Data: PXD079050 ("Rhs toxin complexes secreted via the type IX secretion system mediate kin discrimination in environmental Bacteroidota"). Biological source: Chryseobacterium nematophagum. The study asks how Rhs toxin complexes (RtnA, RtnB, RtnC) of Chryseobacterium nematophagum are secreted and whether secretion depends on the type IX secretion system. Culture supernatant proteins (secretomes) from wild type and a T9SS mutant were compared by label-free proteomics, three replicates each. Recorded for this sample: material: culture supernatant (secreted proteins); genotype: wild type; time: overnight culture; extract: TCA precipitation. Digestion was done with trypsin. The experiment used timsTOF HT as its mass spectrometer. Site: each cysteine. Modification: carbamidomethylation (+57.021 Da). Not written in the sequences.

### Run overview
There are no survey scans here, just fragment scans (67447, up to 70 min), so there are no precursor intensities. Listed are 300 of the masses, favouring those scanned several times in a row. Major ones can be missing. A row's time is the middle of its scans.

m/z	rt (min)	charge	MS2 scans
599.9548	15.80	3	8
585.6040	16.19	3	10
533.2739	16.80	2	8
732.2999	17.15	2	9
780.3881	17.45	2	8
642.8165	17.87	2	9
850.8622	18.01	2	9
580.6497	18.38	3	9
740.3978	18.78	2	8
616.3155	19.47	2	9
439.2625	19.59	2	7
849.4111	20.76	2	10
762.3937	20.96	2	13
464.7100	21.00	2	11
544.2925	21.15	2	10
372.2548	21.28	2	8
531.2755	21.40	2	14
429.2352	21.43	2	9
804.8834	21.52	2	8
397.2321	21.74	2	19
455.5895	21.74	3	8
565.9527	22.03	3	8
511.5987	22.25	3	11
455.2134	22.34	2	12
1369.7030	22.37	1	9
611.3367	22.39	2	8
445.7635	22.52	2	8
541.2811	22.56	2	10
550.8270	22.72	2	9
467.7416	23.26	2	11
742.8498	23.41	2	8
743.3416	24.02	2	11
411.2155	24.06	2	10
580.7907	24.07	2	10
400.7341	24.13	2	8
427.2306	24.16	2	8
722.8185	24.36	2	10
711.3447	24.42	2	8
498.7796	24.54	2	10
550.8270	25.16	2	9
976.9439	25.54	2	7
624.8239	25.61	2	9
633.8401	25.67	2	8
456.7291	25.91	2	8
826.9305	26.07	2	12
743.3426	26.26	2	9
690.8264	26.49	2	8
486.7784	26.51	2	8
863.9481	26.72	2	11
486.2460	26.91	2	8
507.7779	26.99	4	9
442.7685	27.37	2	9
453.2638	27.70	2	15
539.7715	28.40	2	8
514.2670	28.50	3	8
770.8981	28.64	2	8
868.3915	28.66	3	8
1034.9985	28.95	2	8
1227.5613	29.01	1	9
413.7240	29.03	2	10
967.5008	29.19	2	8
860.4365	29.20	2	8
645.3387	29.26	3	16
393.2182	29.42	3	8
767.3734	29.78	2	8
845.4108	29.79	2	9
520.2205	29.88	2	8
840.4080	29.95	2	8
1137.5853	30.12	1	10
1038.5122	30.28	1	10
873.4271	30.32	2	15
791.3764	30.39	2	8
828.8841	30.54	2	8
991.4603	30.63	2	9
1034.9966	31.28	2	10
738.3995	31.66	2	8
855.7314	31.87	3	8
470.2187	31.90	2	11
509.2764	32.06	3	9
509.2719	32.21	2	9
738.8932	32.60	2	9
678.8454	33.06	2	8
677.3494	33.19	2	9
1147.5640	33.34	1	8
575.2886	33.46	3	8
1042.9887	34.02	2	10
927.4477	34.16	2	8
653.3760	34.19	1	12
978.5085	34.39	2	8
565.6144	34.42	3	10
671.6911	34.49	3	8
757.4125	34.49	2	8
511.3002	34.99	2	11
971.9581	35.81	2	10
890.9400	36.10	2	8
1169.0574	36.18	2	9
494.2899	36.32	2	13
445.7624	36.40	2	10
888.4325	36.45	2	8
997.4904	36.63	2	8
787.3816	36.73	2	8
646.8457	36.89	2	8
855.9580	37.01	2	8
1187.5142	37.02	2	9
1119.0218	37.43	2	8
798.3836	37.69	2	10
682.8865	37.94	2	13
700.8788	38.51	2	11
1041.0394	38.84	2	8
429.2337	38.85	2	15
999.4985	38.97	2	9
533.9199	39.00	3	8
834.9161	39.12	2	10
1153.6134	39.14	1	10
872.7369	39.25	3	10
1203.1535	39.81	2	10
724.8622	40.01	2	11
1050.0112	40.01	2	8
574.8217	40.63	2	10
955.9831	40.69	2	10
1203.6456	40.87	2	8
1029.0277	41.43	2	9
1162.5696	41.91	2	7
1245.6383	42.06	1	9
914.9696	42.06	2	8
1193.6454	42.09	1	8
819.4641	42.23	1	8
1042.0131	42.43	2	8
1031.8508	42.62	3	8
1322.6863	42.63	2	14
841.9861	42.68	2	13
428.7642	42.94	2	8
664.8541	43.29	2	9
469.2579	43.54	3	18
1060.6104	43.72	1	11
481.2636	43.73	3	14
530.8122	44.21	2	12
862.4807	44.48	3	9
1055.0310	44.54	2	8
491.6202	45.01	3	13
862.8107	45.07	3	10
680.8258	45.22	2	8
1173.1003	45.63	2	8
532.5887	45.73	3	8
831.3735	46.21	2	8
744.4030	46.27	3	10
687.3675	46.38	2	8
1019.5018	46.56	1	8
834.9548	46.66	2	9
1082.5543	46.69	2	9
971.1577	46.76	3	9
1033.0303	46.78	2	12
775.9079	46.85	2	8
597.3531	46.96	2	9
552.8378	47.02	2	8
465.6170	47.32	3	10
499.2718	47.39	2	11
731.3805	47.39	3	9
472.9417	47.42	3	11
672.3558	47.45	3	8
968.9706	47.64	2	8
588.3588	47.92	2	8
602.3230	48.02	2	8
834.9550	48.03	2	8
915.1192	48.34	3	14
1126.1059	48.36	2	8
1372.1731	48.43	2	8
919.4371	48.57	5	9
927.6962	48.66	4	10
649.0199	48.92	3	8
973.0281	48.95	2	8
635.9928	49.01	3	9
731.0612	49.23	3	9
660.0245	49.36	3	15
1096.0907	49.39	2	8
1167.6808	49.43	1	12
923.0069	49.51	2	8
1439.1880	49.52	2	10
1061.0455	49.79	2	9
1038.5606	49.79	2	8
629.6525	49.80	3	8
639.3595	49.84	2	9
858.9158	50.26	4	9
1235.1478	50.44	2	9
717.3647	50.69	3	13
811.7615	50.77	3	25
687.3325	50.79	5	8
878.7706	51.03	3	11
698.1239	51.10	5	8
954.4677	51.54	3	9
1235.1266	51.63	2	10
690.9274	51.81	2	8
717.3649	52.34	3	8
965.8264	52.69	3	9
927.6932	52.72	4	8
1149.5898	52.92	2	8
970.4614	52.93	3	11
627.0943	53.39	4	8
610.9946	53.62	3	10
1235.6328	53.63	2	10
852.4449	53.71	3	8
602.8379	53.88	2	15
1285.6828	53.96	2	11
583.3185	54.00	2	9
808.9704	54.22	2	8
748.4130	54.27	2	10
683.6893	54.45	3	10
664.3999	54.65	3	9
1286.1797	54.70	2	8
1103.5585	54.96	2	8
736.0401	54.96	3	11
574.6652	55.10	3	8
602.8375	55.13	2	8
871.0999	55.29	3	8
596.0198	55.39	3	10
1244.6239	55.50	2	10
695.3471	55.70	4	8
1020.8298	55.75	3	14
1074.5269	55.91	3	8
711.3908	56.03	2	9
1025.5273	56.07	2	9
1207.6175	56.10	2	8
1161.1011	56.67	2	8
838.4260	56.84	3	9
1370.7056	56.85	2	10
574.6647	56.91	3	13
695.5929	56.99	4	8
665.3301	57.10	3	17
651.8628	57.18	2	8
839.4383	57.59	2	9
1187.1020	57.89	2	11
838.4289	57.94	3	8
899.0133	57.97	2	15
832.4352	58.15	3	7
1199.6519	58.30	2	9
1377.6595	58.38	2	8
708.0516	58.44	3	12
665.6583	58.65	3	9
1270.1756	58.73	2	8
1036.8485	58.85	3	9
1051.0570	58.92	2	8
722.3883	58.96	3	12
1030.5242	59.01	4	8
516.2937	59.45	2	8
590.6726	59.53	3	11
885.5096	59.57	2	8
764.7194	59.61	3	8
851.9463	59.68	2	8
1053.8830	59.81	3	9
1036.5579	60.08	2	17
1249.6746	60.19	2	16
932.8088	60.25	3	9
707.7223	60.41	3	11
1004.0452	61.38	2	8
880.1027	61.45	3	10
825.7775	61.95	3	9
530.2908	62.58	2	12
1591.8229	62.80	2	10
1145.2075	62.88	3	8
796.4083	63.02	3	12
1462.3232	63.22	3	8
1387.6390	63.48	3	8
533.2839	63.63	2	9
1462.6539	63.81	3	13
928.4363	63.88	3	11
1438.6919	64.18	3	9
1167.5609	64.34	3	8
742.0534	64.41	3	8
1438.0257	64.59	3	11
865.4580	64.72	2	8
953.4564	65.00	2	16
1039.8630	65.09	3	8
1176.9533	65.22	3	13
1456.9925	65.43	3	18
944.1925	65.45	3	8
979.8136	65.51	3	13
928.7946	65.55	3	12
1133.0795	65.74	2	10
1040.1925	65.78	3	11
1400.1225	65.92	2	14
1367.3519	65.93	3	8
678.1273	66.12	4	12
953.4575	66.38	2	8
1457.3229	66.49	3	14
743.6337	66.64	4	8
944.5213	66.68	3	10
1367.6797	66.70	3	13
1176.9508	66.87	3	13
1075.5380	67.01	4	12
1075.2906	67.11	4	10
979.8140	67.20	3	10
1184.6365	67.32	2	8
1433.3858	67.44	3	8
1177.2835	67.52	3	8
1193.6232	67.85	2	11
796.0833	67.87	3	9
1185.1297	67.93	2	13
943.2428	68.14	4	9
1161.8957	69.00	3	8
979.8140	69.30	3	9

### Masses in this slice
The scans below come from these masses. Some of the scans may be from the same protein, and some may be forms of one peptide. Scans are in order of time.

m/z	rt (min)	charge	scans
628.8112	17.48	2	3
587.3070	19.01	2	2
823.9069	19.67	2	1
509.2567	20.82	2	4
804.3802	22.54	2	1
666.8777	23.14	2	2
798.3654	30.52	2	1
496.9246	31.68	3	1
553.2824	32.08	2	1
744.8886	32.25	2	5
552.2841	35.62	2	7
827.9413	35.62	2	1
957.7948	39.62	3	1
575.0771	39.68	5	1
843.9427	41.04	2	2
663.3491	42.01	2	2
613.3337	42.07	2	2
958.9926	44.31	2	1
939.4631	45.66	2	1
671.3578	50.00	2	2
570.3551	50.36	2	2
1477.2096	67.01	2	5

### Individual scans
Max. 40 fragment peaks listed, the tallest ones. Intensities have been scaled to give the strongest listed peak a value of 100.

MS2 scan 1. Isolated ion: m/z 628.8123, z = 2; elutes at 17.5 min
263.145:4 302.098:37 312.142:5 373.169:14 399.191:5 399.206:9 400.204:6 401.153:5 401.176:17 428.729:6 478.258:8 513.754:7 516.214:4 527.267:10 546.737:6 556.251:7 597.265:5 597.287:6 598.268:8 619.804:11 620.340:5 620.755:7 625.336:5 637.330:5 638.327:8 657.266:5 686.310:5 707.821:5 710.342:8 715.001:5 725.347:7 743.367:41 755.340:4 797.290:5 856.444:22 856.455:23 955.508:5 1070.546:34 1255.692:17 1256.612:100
Candidate sequences:
1. GEDVISEKHDK - confident, 99%
Protein: DUF3276 family protein (D1631_17570, A0A3M7TJG7)
Assignments: prec at 1256.612; y6 at 743.367; b3 at 302.098; y9 at 1070.546; y7 at 856.455; prec-H2O^2 at 619.804; y9-NH3^2 at 527.267; y8^2 at 478.258; y5-H2O at 638.327; y6-H2O at 725.347; y7^2 at 428.729; y3 at 399.191; y8 at 955.508

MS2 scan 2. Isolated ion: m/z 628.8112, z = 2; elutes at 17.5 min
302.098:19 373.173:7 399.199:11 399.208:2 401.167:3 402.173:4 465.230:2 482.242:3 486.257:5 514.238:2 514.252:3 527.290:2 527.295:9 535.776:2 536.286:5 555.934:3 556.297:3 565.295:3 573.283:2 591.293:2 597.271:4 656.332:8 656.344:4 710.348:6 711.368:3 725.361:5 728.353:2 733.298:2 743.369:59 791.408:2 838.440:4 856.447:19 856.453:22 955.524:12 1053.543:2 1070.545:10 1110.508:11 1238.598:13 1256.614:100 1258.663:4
The same precursor as scan 1 and at about the same time. The peaks in common include scan 1's b3, y3, y6, y7, y8 and y9.
Candidate sequences:
1. GEDVISEKHDK - confident, 99%
Protein: DUF3276 family protein (D1631_17570, A0A3M7TJG7)
Assignments: prec at 1256.614; y6 at 743.369; y7 at 856.453; b3 at 302.098; y8 at 955.524; y3 at 399.199; b10 at 1110.508; y9 at 1070.545; y4 at 527.295; y5 at 656.332; a4 at 373.173; y6-H2O at 725.361; a5 at 486.257; y7-H2O at 838.440; b5 at 514.252; b4 at 401.167; y10-H2O^2 at 591.293; y9^2 at 535.776

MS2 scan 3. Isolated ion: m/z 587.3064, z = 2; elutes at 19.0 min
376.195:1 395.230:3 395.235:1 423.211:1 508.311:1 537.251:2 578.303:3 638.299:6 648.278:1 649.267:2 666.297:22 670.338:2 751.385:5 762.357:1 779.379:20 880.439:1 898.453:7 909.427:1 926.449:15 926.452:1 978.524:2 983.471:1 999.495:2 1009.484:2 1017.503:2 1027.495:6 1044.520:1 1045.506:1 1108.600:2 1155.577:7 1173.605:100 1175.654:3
Candidate sequences:
1. RHENEIFTK - confident, 99%
Protein: DUF3276 family protein (D1631_17570, A0A3M7TJG7)
Assignments: prec at 1173.605; b5 at 666.297; b6 at 779.379; b7 at 926.449; a7 at 898.453; b8 at 1027.495; a5 at 638.299; a6 at 751.385; y3 at 395.230; prec-H2O^2 at 578.303; y8-H2O at 999.495; b8-H2O at 1009.484; b5-NH3 at 649.267; y8 at 1017.503; b4 at 537.251; b6-NH3 at 762.357; y7 at 880.439; y4 at 508.311; b7-NH3 at 909.427; b3 at 423.211; b5-H2O at 648.278

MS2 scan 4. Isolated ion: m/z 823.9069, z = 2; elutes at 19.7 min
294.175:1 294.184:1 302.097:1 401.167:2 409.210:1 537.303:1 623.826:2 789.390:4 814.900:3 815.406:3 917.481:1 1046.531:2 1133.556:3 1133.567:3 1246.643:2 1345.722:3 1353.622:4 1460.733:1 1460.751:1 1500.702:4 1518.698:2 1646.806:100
Relative to scan 1, this peptide measures about 390.19 Da heavier. The peaks in common include scan 1's b3. Shifted by that mass, divided by the ion's charge: scan 1's y3 to 789.390 (y6 here), y6 to 1133.556 (y9 here), y7 to 1246.643 (y10 here), y7^2 to 623.826 (y10^2 here), y8 to 1345.722 (y11 here).
Candidate sequences:
1. GEDVISEKHDKDFK - confident, 99%
Protein: DUF3276 family protein (D1631_17570, A0A3M7TJG7)
Assignments: prec at 1646.806; b13 at 1500.702; b12 at 1353.622; y6 at 789.390; prec-NH3^2 at 815.406; y9 at 1133.556; y11 at 1345.722; prec-H2O^2 at 814.900; b4 at 401.167; y10^2 at 623.826; y8 at 1046.531; y10 at 1246.643; y7 at 917.481; b3 at 302.097; y4 at 537.303; y12 at 1460.733; y3 at 409.210; y2 at 294.184

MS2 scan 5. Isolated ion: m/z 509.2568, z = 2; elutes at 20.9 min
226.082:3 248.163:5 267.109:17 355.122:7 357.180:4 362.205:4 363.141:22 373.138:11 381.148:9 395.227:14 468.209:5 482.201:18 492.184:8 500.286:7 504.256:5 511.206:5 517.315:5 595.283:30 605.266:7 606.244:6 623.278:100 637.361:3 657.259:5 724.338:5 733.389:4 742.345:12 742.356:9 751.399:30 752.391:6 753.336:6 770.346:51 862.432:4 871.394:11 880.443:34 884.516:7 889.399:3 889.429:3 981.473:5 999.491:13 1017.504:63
Against scan 3, the neutral mass is about 156.10 Da lighter. Recurring here: that scan's y3 and y7. Shifted by that mass: that scan's b3 to 267.109 (b2 here), b4 to 381.148 (b3 here), b6 to 623.278 (b5 here), b7 to 770.346 (b6 here), b8 to 871.394 (b7 here).
Candidate sequences:
1. HENEIFTK - confident, 99%
Protein: DUF3276 family protein (D1631_17570, A0A3M7TJG7)
Assignments: b5 at 623.278; prec at 1017.504; b6 at 770.346; y7 at 880.443; y6 at 751.399; a5 at 595.283; b3-H2O at 363.141; b2 at 267.109; y3 at 395.227; int. ENE at 373.138; b7 at 871.394; a6 at 742.356; b3 at 381.148; b4-H2O at 492.184; b5-H2O at 605.266; int. ENE-H2O at 355.122; y2 at 248.163; int. NEI at 357.180; y7-H2O at 862.432; int. IFT at 362.205; y6-H2O at 733.389; y5 at 637.361

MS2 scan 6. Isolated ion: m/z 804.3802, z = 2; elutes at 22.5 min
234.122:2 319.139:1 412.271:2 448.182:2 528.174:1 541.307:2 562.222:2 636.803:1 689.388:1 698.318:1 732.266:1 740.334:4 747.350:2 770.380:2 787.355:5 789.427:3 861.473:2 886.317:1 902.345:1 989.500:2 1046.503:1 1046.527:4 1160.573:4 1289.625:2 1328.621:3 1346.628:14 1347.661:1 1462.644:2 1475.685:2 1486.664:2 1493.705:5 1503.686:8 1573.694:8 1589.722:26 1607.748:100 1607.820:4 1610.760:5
Candidate sequences:
1. NFGENGEATFEKHK - confident, 99%
Protein: DUF3276 family protein (D1631_17570, A0A3M7TJG7)
Assignments: prec at 1607.748; y12 at 1346.628; y13 at 1493.705; y10 at 1160.573; y9 at 1046.527; y12-H2O at 1328.621; y6 at 789.427; b5 at 562.222; a2 at 234.122; y4 at 541.307; y3 at 412.271; b4 at 448.182; y11 at 1289.625; y13-H2O at 1475.685; y13^2 at 747.350; y8 at 989.500; b3 at 319.139; y11-NH3^2 at 636.803

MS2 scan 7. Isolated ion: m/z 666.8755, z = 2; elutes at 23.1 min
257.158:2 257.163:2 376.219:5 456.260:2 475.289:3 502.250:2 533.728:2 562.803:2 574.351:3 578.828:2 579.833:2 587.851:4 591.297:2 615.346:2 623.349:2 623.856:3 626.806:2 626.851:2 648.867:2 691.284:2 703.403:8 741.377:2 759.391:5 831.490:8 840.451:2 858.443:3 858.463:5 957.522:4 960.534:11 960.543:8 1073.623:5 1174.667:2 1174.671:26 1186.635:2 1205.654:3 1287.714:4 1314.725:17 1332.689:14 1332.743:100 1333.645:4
Candidate sequences:
1. SATLEKEVVTQK - confident, 99%
Protein: Alpha-2-macroglobulin domain-containing protein (D1632_08670, A0A3M7LAV8)
Assignments: prec at 1332.743; y8 at 960.534; y6 at 703.403; y7 at 831.490; b7 at 759.391; y9 at 1073.623; y3 at 376.219; b8 at 858.463; b9 at 957.522; y5 at 574.351; y4 at 475.289; y11^2 at 623.349; b11 at 1186.635; b7-H2O at 741.377; b5 at 502.250; b8-H2O at 840.451; y10-H2O^2 at 578.828; y10 at 1174.667; y2-H2O at 257.163

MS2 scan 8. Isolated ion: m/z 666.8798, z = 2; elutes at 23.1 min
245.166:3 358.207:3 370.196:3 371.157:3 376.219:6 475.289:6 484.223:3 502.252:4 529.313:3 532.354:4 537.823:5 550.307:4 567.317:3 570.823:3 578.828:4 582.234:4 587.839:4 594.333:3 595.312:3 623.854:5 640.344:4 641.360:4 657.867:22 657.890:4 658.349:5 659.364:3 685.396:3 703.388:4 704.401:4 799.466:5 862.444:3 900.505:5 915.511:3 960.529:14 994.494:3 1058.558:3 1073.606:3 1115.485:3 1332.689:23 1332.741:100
The same precursor as scan 7 and at about the same time. Shared peaks include that scan's b5, y3, y4, y6, y8 and y9.
Candidate sequences:
1. SATLEKEVVTQK - confident, 99%
Protein: Alpha-2-macroglobulin domain-containing protein (D1632_08670, A0A3M7LAV8)
Assignments: prec at 1332.741; prec-H2O^2 at 657.867; y8 at 960.529; y3 at 376.219; y4 at 475.289; prec-NH3^2 at 658.349; y10^2 at 587.839; y10-H2O^2 at 578.828; b5 at 502.252; y6 at 703.388; y6-H2O at 685.396; y9 at 1073.606; b10 at 1058.558; y3-H2O at 358.207

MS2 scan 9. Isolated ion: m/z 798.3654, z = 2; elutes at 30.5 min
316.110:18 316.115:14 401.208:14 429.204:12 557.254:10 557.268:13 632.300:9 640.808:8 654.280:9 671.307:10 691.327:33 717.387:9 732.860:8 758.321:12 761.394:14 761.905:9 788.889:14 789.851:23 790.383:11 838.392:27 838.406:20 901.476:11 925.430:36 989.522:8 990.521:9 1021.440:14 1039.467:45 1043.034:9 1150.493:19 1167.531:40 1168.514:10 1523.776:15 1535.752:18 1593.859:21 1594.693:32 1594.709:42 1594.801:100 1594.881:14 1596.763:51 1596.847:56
Candidate sequences:
1. ADEIQNSFSDENVK - fairly confident, 90%
Protein: Alpha-2-macroglobulin domain-containing protein (D1632_08670, A0A3M7LAV8)
Assignments: y9 at 1039.467; y10 at 1167.531; y8 at 925.430; y6 at 691.327; y7 at 838.392; prec-NH3^2 at 789.851; y10-NH3 at 1150.493; y9-H2O at 1021.440; b3 at 316.115; b4 at 429.204; b7 at 758.321; b6 at 671.307; b5 at 557.254; b6-NH3 at 654.280; y11-NH3^2 at 632.300; y11^2 at 640.808

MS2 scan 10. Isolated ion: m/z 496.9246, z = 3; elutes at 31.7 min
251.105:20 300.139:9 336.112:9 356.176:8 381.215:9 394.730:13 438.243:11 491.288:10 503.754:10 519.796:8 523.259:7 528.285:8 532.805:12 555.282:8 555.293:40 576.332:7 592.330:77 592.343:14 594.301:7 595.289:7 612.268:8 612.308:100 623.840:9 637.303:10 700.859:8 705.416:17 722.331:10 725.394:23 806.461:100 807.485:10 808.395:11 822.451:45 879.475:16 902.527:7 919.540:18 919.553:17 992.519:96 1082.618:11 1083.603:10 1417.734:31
Candidate sequences:
1. AGDYYLTITESKK - confident, 99%
Protein: DUF3276 family protein (D1631_17570, A0A3M7TJG7)
Assignments: y7 at 806.461; y5 at 592.330; y12 at 1417.734; y8 at 919.540; y6 at 705.416; y7-H2O^2 at 394.730; y9-H2O^2 at 532.805; y9 at 1082.618; y4 at 491.288; y12-NH3^2 at 700.859; y8-NH3 at 902.527

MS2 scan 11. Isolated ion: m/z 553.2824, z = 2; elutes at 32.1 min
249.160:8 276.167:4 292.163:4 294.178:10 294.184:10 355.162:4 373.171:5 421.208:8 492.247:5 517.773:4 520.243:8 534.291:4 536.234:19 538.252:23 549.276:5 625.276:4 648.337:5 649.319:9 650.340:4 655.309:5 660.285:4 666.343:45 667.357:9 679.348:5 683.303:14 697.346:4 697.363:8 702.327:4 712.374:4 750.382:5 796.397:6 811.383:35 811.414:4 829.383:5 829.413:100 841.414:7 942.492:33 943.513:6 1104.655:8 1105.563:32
Candidate sequences:
1. YLYKEDFK - confident, 99%
Protein: DUF3276 family protein (D1631_17570, A0A3M7TJG7)
Assignments: y6 at 829.413; y5 at 666.343; y6-H2O at 811.383; y7 at 942.492; prec at 1105.563; y4 at 538.252; int. YKED at 536.234; y2 at 294.184; y5-NH3 at 649.319; b5 at 697.363; int. YKE at 421.208; y4-H2O at 520.243; a2 at 249.160; b5-H2O at 679.348; y5-H2O at 648.337; int. KED at 373.171; int. KED-H2O at 355.162; int. LYKE at 534.291

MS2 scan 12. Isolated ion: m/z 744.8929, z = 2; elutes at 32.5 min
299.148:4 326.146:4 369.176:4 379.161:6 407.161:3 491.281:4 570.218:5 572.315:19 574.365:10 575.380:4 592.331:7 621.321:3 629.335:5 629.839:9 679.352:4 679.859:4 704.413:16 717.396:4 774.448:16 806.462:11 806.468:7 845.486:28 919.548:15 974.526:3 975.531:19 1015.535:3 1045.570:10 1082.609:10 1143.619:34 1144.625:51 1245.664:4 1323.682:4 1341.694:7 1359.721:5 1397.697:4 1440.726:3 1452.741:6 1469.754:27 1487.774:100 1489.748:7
The same neutral mass as scan 10, at another charge. Shared peaks include that scan's y4, y5, y7, y8 and y9.
Candidate sequences:
1. AGDYYLTITESKK - fairly confident, 90%
Protein: DUF3276 family protein (D1631_17570, A0A3M7TJG7)
Assignments: y8 at 919.548; y7 at 806.462; y9 at 1082.609; y5 at 592.331; a4 at 379.161; b5 at 570.218; y10 at 1245.664; y4 at 491.281; b4 at 407.161

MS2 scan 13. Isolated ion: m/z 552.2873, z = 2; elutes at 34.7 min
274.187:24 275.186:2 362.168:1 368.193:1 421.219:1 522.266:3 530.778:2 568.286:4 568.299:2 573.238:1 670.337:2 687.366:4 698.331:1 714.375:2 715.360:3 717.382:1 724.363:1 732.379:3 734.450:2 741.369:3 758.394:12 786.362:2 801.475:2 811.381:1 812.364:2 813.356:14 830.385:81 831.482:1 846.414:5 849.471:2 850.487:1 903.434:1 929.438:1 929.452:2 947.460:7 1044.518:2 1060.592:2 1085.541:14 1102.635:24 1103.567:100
Candidate sequences:
1. RTYFFDVR - confident, 99%
Protein: DUF3276 family protein (D1631_17570, A0A3M7TJG7)
Assignments: prec at 1103.567; b6 at 830.385; y2 at 274.187; b6-NH3 at 813.356; y7 at 947.460; y6 at 846.414; b4 at 568.286; a5 at 687.366; b5 at 715.360; b7 at 929.452; int. YFFD at 573.238; b3 at 421.219; b5-NH3 at 698.331; int. FDV at 362.168

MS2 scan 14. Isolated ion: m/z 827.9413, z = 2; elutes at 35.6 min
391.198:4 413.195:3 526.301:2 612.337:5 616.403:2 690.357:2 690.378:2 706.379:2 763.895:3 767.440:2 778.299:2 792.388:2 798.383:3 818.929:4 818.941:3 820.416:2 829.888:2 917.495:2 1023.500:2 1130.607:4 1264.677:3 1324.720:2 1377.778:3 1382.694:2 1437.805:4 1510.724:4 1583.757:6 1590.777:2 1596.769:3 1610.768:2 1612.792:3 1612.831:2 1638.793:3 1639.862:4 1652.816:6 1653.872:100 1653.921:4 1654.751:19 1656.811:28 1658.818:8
Candidate sequences:
1. NYLIKDFKELDEK - fairly confident, 90%
Protein: Alpha-2-macroglobulin domain-containing protein (D1632_08670, A0A3M7LAV8)
Assignments: prec-H2O^2 at 818.929; b3 at 391.198; y11 at 1377.778; b10 at 1264.677; y8 at 1023.500; b11^2 at 690.357

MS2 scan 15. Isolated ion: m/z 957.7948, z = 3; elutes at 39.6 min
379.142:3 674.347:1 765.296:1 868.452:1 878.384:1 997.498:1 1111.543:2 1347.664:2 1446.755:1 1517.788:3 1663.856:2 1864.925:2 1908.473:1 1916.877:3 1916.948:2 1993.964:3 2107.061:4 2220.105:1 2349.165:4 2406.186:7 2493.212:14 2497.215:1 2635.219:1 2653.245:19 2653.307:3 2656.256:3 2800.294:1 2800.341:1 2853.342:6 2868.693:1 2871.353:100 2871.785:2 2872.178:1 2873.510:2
Candidate sequences:
1. AFCSGQNLEEAFAVGKEHHDQDIIR - confident, 99%
Protein: Enoyl-CoA hydratase (D1632_04580, A0A3M7LEN0)
Assignments: prec at 2871.353; y23 at 2653.245; y22 at 2493.212; y21 at 2406.186; y18 at 2107.061; y20 at 2349.165; y17 at 1993.964; y13 at 1517.788; b3 at 379.142; y11 at 1347.664; y16 at 1864.925; y11^2 at 674.347; b7 at 765.296; y12 at 1446.755; b8 at 878.384; y23-H2O at 2635.219; y24 at 2800.294; y15^2 at 868.452; y17^2 at 997.498

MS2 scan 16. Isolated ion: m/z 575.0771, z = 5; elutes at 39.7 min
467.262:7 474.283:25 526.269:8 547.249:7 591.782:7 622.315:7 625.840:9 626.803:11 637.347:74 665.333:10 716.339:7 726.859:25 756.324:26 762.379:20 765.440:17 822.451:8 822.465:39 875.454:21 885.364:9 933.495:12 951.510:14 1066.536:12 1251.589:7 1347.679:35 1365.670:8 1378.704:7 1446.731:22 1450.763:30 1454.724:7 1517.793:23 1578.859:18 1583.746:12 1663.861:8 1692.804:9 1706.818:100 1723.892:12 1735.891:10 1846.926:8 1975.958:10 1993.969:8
The same neutral mass as scan 15, in a different charge state and at about the same time. The peaks in common include scan 15's y11, y12, y13 and y17.
Candidate sequences:
1. AFCSGQNLEEAFAVGKEHHDQDIIR - fairly confident, 90%
Protein: Enoyl-CoA hydratase (D1632_04580, A0A3M7LEN0)
Assignments: y11 at 1347.679; y13 at 1517.793; y12 at 1446.731; y17^3 at 665.333; y17-H2O at 1975.958; y15 at 1735.891; y16-H2O at 1846.926; y17 at 1993.969; y16^3 at 622.315
Further peaks fit a co-eluting peptide: FKAEVYILSKEEGGR, 3+, precursor 575.97. Ions: y5 at 547.249; y7 at 762.379; y8 at 875.454; y13 at 1450.763; y14 at 1578.859

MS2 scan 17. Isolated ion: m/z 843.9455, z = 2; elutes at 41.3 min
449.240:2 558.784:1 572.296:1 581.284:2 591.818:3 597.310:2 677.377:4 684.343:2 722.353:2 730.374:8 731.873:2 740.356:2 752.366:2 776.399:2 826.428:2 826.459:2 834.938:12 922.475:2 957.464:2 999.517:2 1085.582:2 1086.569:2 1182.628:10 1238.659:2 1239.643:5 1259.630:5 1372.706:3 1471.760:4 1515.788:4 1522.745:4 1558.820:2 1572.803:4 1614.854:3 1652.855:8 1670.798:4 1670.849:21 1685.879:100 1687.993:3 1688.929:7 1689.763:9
Candidate sequences:
1. QVSLGSYKDIFSNTK - fairly confident, 90%
Protein: Alpha-2-macroglobulin domain-containing protein (D1632_08670, A0A3M7LAV8)
Assignments: prec-H2O^2 at 834.938; y13^2 at 730.374; y11 at 1259.630; b14-H2O at 1522.745; y12 at 1372.706; b11 at 1238.659; y14 at 1558.820; y4 at 449.240; b6 at 572.296

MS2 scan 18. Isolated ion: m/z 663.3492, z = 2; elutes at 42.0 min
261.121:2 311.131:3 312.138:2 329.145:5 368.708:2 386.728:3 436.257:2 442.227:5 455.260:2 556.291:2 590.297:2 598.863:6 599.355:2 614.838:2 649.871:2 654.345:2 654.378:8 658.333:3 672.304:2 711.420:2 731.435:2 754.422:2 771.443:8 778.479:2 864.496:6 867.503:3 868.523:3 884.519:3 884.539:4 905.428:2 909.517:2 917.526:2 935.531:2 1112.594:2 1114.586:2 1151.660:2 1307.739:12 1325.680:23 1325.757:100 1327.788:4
Candidate sequences:
1. DVSDKLMNYLK - fairly confident, 90%
Protein: Alpha-2-macroglobulin domain-containing protein (D1632_08670, A0A3M7LAV8)
Assignments: b6 at 658.333; y9^2 at 556.291; b10^2 at 590.297; y7^2 at 455.260; prec-H2O^2 at 654.345; y7 at 909.517

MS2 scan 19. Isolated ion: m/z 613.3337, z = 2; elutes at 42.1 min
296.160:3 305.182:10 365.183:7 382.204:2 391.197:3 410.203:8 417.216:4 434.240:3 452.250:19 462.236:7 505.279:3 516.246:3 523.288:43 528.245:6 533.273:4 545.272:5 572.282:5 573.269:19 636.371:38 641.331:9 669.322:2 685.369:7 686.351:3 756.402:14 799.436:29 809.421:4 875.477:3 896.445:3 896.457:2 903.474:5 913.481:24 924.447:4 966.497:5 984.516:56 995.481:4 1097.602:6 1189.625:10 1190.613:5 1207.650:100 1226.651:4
Candidate sequences:
1. QLANYLAFTGK - confident, 99%
Protein: Enoyl-CoA hydratase (D1632_04580, A0A3M7LEN0)
Assignments: y9 at 984.516; y5 at 523.288; y6 at 636.371; y7 at 799.436; y8 at 913.481; y4 at 452.250; b5-NH3 at 573.269; b7-H2O at 756.402; y3 at 305.182; b4-NH3 at 410.203; b6-H2O at 685.369; int. LANY at 462.236; y10 at 1097.602; b8-H2O at 903.474; y9-H2O at 966.497; b5-H2O at 572.282; int. NYL at 391.197; b6-NH3 at 686.351; y4-H2O at 434.240; y5-H2O at 505.279; y8-NH3 at 896.445; b3-NH3 at 296.160

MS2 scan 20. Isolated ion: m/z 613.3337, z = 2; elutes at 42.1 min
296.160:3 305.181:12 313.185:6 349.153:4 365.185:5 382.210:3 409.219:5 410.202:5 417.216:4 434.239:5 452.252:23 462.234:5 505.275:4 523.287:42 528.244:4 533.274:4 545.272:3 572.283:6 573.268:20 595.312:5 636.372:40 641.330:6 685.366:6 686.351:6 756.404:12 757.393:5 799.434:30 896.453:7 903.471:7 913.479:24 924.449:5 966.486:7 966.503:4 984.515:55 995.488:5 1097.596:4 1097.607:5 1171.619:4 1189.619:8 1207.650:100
The same precursor as scan 19 and at about the same time. Shared peaks include that scan's y3, y4, y5, y6, y7, y8, y9 and y10.
Candidate sequences:
1. QLANYLAFTGK - confident, 99%
Protein: Enoyl-CoA hydratase (D1632_04580, A0A3M7LEN0)
Assignments: y9 at 984.515; y5 at 523.287; y6 at 636.372; y7 at 799.434; y8 at 913.479; y4 at 452.252; b5-NH3 at 573.268; b7-H2O at 756.404; y3 at 305.181; y8-NH3 at 896.453; b8-H2O at 903.471; b6-NH3 at 686.351; b3 at 313.185; b5-H2O at 572.283; b6-H2O at 685.366; b4-NH3 at 410.202; y4-H2O at 434.239; b7-NH3 at 757.393; int. LANY at 462.234; b4-H2O at 409.219; y9-H2O at 966.503; y5-H2O at 505.275; int. ANY at 349.153; y10 at 1097.596; b3-NH3 at 296.160

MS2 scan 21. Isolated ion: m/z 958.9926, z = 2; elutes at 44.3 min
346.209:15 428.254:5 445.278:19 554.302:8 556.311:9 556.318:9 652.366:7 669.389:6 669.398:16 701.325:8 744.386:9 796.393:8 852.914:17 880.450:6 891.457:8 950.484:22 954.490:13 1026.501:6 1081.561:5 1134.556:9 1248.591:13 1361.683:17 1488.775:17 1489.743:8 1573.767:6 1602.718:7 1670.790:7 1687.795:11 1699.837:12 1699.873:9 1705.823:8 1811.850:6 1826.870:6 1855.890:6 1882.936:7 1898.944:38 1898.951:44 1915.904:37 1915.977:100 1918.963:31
Candidate sequences:
1. VINTQLNNEMESVVAGAK - confident, 99%
Protein: Alpha-2-macroglobulin domain-containing protein (D1632_08670, A0A3M7LAV8)
Assignments: prec-NH3^2 at 950.484; y5 at 445.278; y16^2 at 852.914; y13 at 1361.683; y4 at 346.209; y12 at 1248.591; b16 at 1699.837; y16-NH3 at 1687.795; b5 at 556.311; y11 at 1134.556; y9 at 891.457; y14 at 1489.743; b6-NH3 at 652.366; b6 at 669.389; b8-NH3 at 880.450; b9 at 1026.501; y15-NH3 at 1573.767; b4 at 428.254

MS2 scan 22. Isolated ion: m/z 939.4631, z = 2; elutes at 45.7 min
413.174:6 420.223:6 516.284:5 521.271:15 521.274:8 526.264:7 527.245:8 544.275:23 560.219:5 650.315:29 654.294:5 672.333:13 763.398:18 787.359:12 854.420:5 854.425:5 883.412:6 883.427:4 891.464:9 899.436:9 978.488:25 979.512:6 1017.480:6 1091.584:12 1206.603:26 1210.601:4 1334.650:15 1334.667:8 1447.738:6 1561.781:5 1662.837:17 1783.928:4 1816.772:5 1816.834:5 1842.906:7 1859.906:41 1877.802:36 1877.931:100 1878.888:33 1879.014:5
Candidate sequences:
1. TNTNLQDLSQIETWSK - confident, 99%
Protein: Alpha-2-macroglobulin domain-containing protein (D1632_08670, A0A3M7LAV8)
Assignments: prec at 1877.931; y5 at 650.315; y10 at 1206.603; y8 at 978.488; b5 at 544.275; y6 at 763.398; y14 at 1662.837; y4 at 521.271; b6 at 672.333; b7 at 787.359; y9 at 1091.584; y7 at 891.464; b5-NH3 at 527.245; y11 at 1334.667; b5-H2O at 526.264; b8-NH3 at 883.412; y12 at 1447.738; y3 at 420.223; b4-H2O at 413.174; y13 at 1561.781; b11-H2O at 1210.601

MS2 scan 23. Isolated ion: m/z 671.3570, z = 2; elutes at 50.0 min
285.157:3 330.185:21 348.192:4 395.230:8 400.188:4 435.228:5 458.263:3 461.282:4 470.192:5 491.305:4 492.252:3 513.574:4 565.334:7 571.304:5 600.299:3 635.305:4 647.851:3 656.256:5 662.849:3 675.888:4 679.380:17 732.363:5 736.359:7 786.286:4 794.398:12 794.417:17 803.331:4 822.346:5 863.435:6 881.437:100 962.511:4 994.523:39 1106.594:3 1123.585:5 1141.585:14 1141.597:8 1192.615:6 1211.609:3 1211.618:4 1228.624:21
Candidate sequences:
1. ISFLSDNGLFTK - confident, 99%
Protein: Alpha-2-macroglobulin domain-containing protein (D1632_08670, A0A3M7LAV8)
Assignments: y8 at 881.437; y9 at 994.523; y11 at 1228.624; b3-H2O at 330.185; y6 at 679.380; y10 at 1141.585; y7 at 794.398; y3 at 395.230; y5 at 565.334; y8-H2O at 863.435; y10-H2O at 1123.585; int. SFLS at 435.228; y10^2 at 571.304; b3 at 348.192; b4 at 461.282; y11-NH3 at 1211.609; int. NGL at 285.157; prec-NH3^2 at 662.849

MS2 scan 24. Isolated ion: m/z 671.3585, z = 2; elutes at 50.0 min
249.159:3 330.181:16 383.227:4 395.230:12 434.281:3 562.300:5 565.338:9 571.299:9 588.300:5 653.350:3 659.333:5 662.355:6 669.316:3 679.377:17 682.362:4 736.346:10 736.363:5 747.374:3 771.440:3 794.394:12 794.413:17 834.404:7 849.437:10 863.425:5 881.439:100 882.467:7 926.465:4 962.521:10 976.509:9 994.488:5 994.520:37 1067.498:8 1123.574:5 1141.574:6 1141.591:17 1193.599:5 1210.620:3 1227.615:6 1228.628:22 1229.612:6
Same precursor as scan 23 and at about the same time. The peaks in common include scan 23's y5, y6, y7, y8, y9, y10, y10^2 and y11.
Candidate sequences:
1. ISFLSDNGLFTK - confident, 99%
Protein: Alpha-2-macroglobulin domain-containing protein (D1632_08670, A0A3M7LAV8)
Assignments: y8 at 881.439; y9 at 994.520; y11 at 1228.628; y10 at 1141.591; y6 at 679.377; y7 at 794.413; b3-H2O at 330.181; y3 at 395.230; y9-H2O at 976.509; y10^2 at 571.299; y5 at 565.338; b8 at 834.404; prec-H2O^2 at 662.355; y8-H2O at 863.425; y10-H2O^2 at 562.300; y10-H2O at 1123.574; y11-H2O at 1210.620

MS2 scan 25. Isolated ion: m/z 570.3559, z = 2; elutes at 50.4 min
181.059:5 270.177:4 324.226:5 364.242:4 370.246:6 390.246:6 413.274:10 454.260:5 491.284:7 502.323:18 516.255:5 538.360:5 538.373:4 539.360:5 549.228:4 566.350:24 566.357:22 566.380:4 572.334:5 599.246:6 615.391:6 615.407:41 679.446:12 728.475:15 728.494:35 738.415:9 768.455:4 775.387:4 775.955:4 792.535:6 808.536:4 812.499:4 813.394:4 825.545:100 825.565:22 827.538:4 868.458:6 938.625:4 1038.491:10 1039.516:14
Candidate sequences:
1. SNLPIILEIK - confident, 99%
Protein: Alpha-2-macroglobulin domain-containing protein (D1632_08670, A0A3M7LAV8)
Assignments: y7 at 825.545; y5 at 615.407; y6 at 728.494; int. PIILE at 566.357; y4 at 502.323; y7^2 at 413.274; int. LPI at 324.226; y8 at 938.625

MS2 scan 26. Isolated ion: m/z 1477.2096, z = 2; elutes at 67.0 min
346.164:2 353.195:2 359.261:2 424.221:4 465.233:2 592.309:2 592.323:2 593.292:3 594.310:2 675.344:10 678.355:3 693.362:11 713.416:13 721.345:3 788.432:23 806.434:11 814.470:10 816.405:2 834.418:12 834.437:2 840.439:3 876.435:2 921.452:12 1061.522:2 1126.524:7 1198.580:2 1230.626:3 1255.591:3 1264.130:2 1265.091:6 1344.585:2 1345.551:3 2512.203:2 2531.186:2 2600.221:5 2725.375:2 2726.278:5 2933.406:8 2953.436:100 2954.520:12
Candidate sequences: unknown

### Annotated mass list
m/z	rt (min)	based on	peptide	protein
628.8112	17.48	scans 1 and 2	GEDVISEKHDK	DUF3276 family protein (A0A3M7TJG7)
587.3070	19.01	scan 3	RHENEIFTK	DUF3276 family protein (A0A3M7TJG7)
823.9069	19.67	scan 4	GEDVISEKHDKDFK	DUF3276 family protein (A0A3M7TJG7)
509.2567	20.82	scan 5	HENEIFTK	DUF3276 family protein (A0A3M7TJG7)
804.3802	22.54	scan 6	NFGENGEATFEKHK	DUF3276 family protein (A0A3M7TJG7)
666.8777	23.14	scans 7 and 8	SATLEKEVVTQK	Alpha-2-macroglobulin domain-containing protein (A0A3M7LAV8)
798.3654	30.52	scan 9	ADEIQNSFSDENVK	Alpha-2-macroglobulin domain-containing protein (A0A3M7LAV8)
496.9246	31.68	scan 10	AGDYYLTITESKK	DUF3276 family protein (A0A3M7TJG7)
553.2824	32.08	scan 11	YLYKEDFK	DUF3276 family protein (A0A3M7TJG7)
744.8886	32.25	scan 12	AGDYYLTITESKK	DUF3276 family protein (A0A3M7TJG7)
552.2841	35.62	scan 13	RTYFFDVR	DUF3276 family protein (A0A3M7TJG7)
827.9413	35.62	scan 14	NYLIKDFKELDEK	Alpha-2-macroglobulin domain-containing protein (A0A3M7LAV8)
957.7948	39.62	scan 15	AFCSGQNLEEAFAVGKEHHDQDIIR	Enoyl-CoA hydratase (A0A3M7LEN0)
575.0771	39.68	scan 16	AFCSGQNLEEAFAVGKEHHDQDIIR	Enoyl-CoA hydratase (A0A3M7LEN0)
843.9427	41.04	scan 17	QVSLGSYKDIFSNTK	Alpha-2-macroglobulin domain-containing protein (A0A3M7LAV8)
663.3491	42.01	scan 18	DVSDKLMNYLK	Alpha-2-macroglobulin domain-containing protein (A0A3M7LAV8)
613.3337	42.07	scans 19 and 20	QLANYLAFTGK	Enoyl-CoA hydratase (A0A3M7LEN0)
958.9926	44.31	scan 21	VINTQLNNEMESVVAGAK	Alpha-2-macroglobulin domain-containing protein (A0A3M7LAV8)
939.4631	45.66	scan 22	TNTNLQDLSQIETWSK	Alpha-2-macroglobulin domain-containing protein (A0A3M7LAV8)
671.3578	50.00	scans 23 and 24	ISFLSDNGLFTK	Alpha-2-macroglobulin domain-containing protein (A0A3M7LAV8)
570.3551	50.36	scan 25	SNLPIILEIK	Alpha-2-macroglobulin domain-containing protein (A0A3M7LAV8)
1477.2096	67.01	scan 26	unknown	-

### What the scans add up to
- Scans 1, 2, 3, 4, 5, 6, 10, 11, 12 and 13: 8 peptides of DUF3276 family protein (D1631_17570, A0A3M7TJG7). These scans cover residues 7-15, 22-29, 33-59, 61-68 and 86-99 of its 111 residues.
- Scans 7, 8, 9, 14, 17, 18, 21, 22, 23, 24 and 25: 9 peptides of Alpha-2-macroglobulin domain-containing protein (D1632_08670, A0A3M7LAV8). These scans cover residues 44-53, 133-148, 153-165, 171-185, 202-213, 569-586, 776-789, 1232-1243 and 1645-1655 of its 1952 residues.
- Scans 15, 16, 19 and 20: 2 peptides of Enoyl-CoA hydratase (D1632_04580, A0A3M7LEN0). These scans cover residues 61-85 and 162-172 of its 266 residues.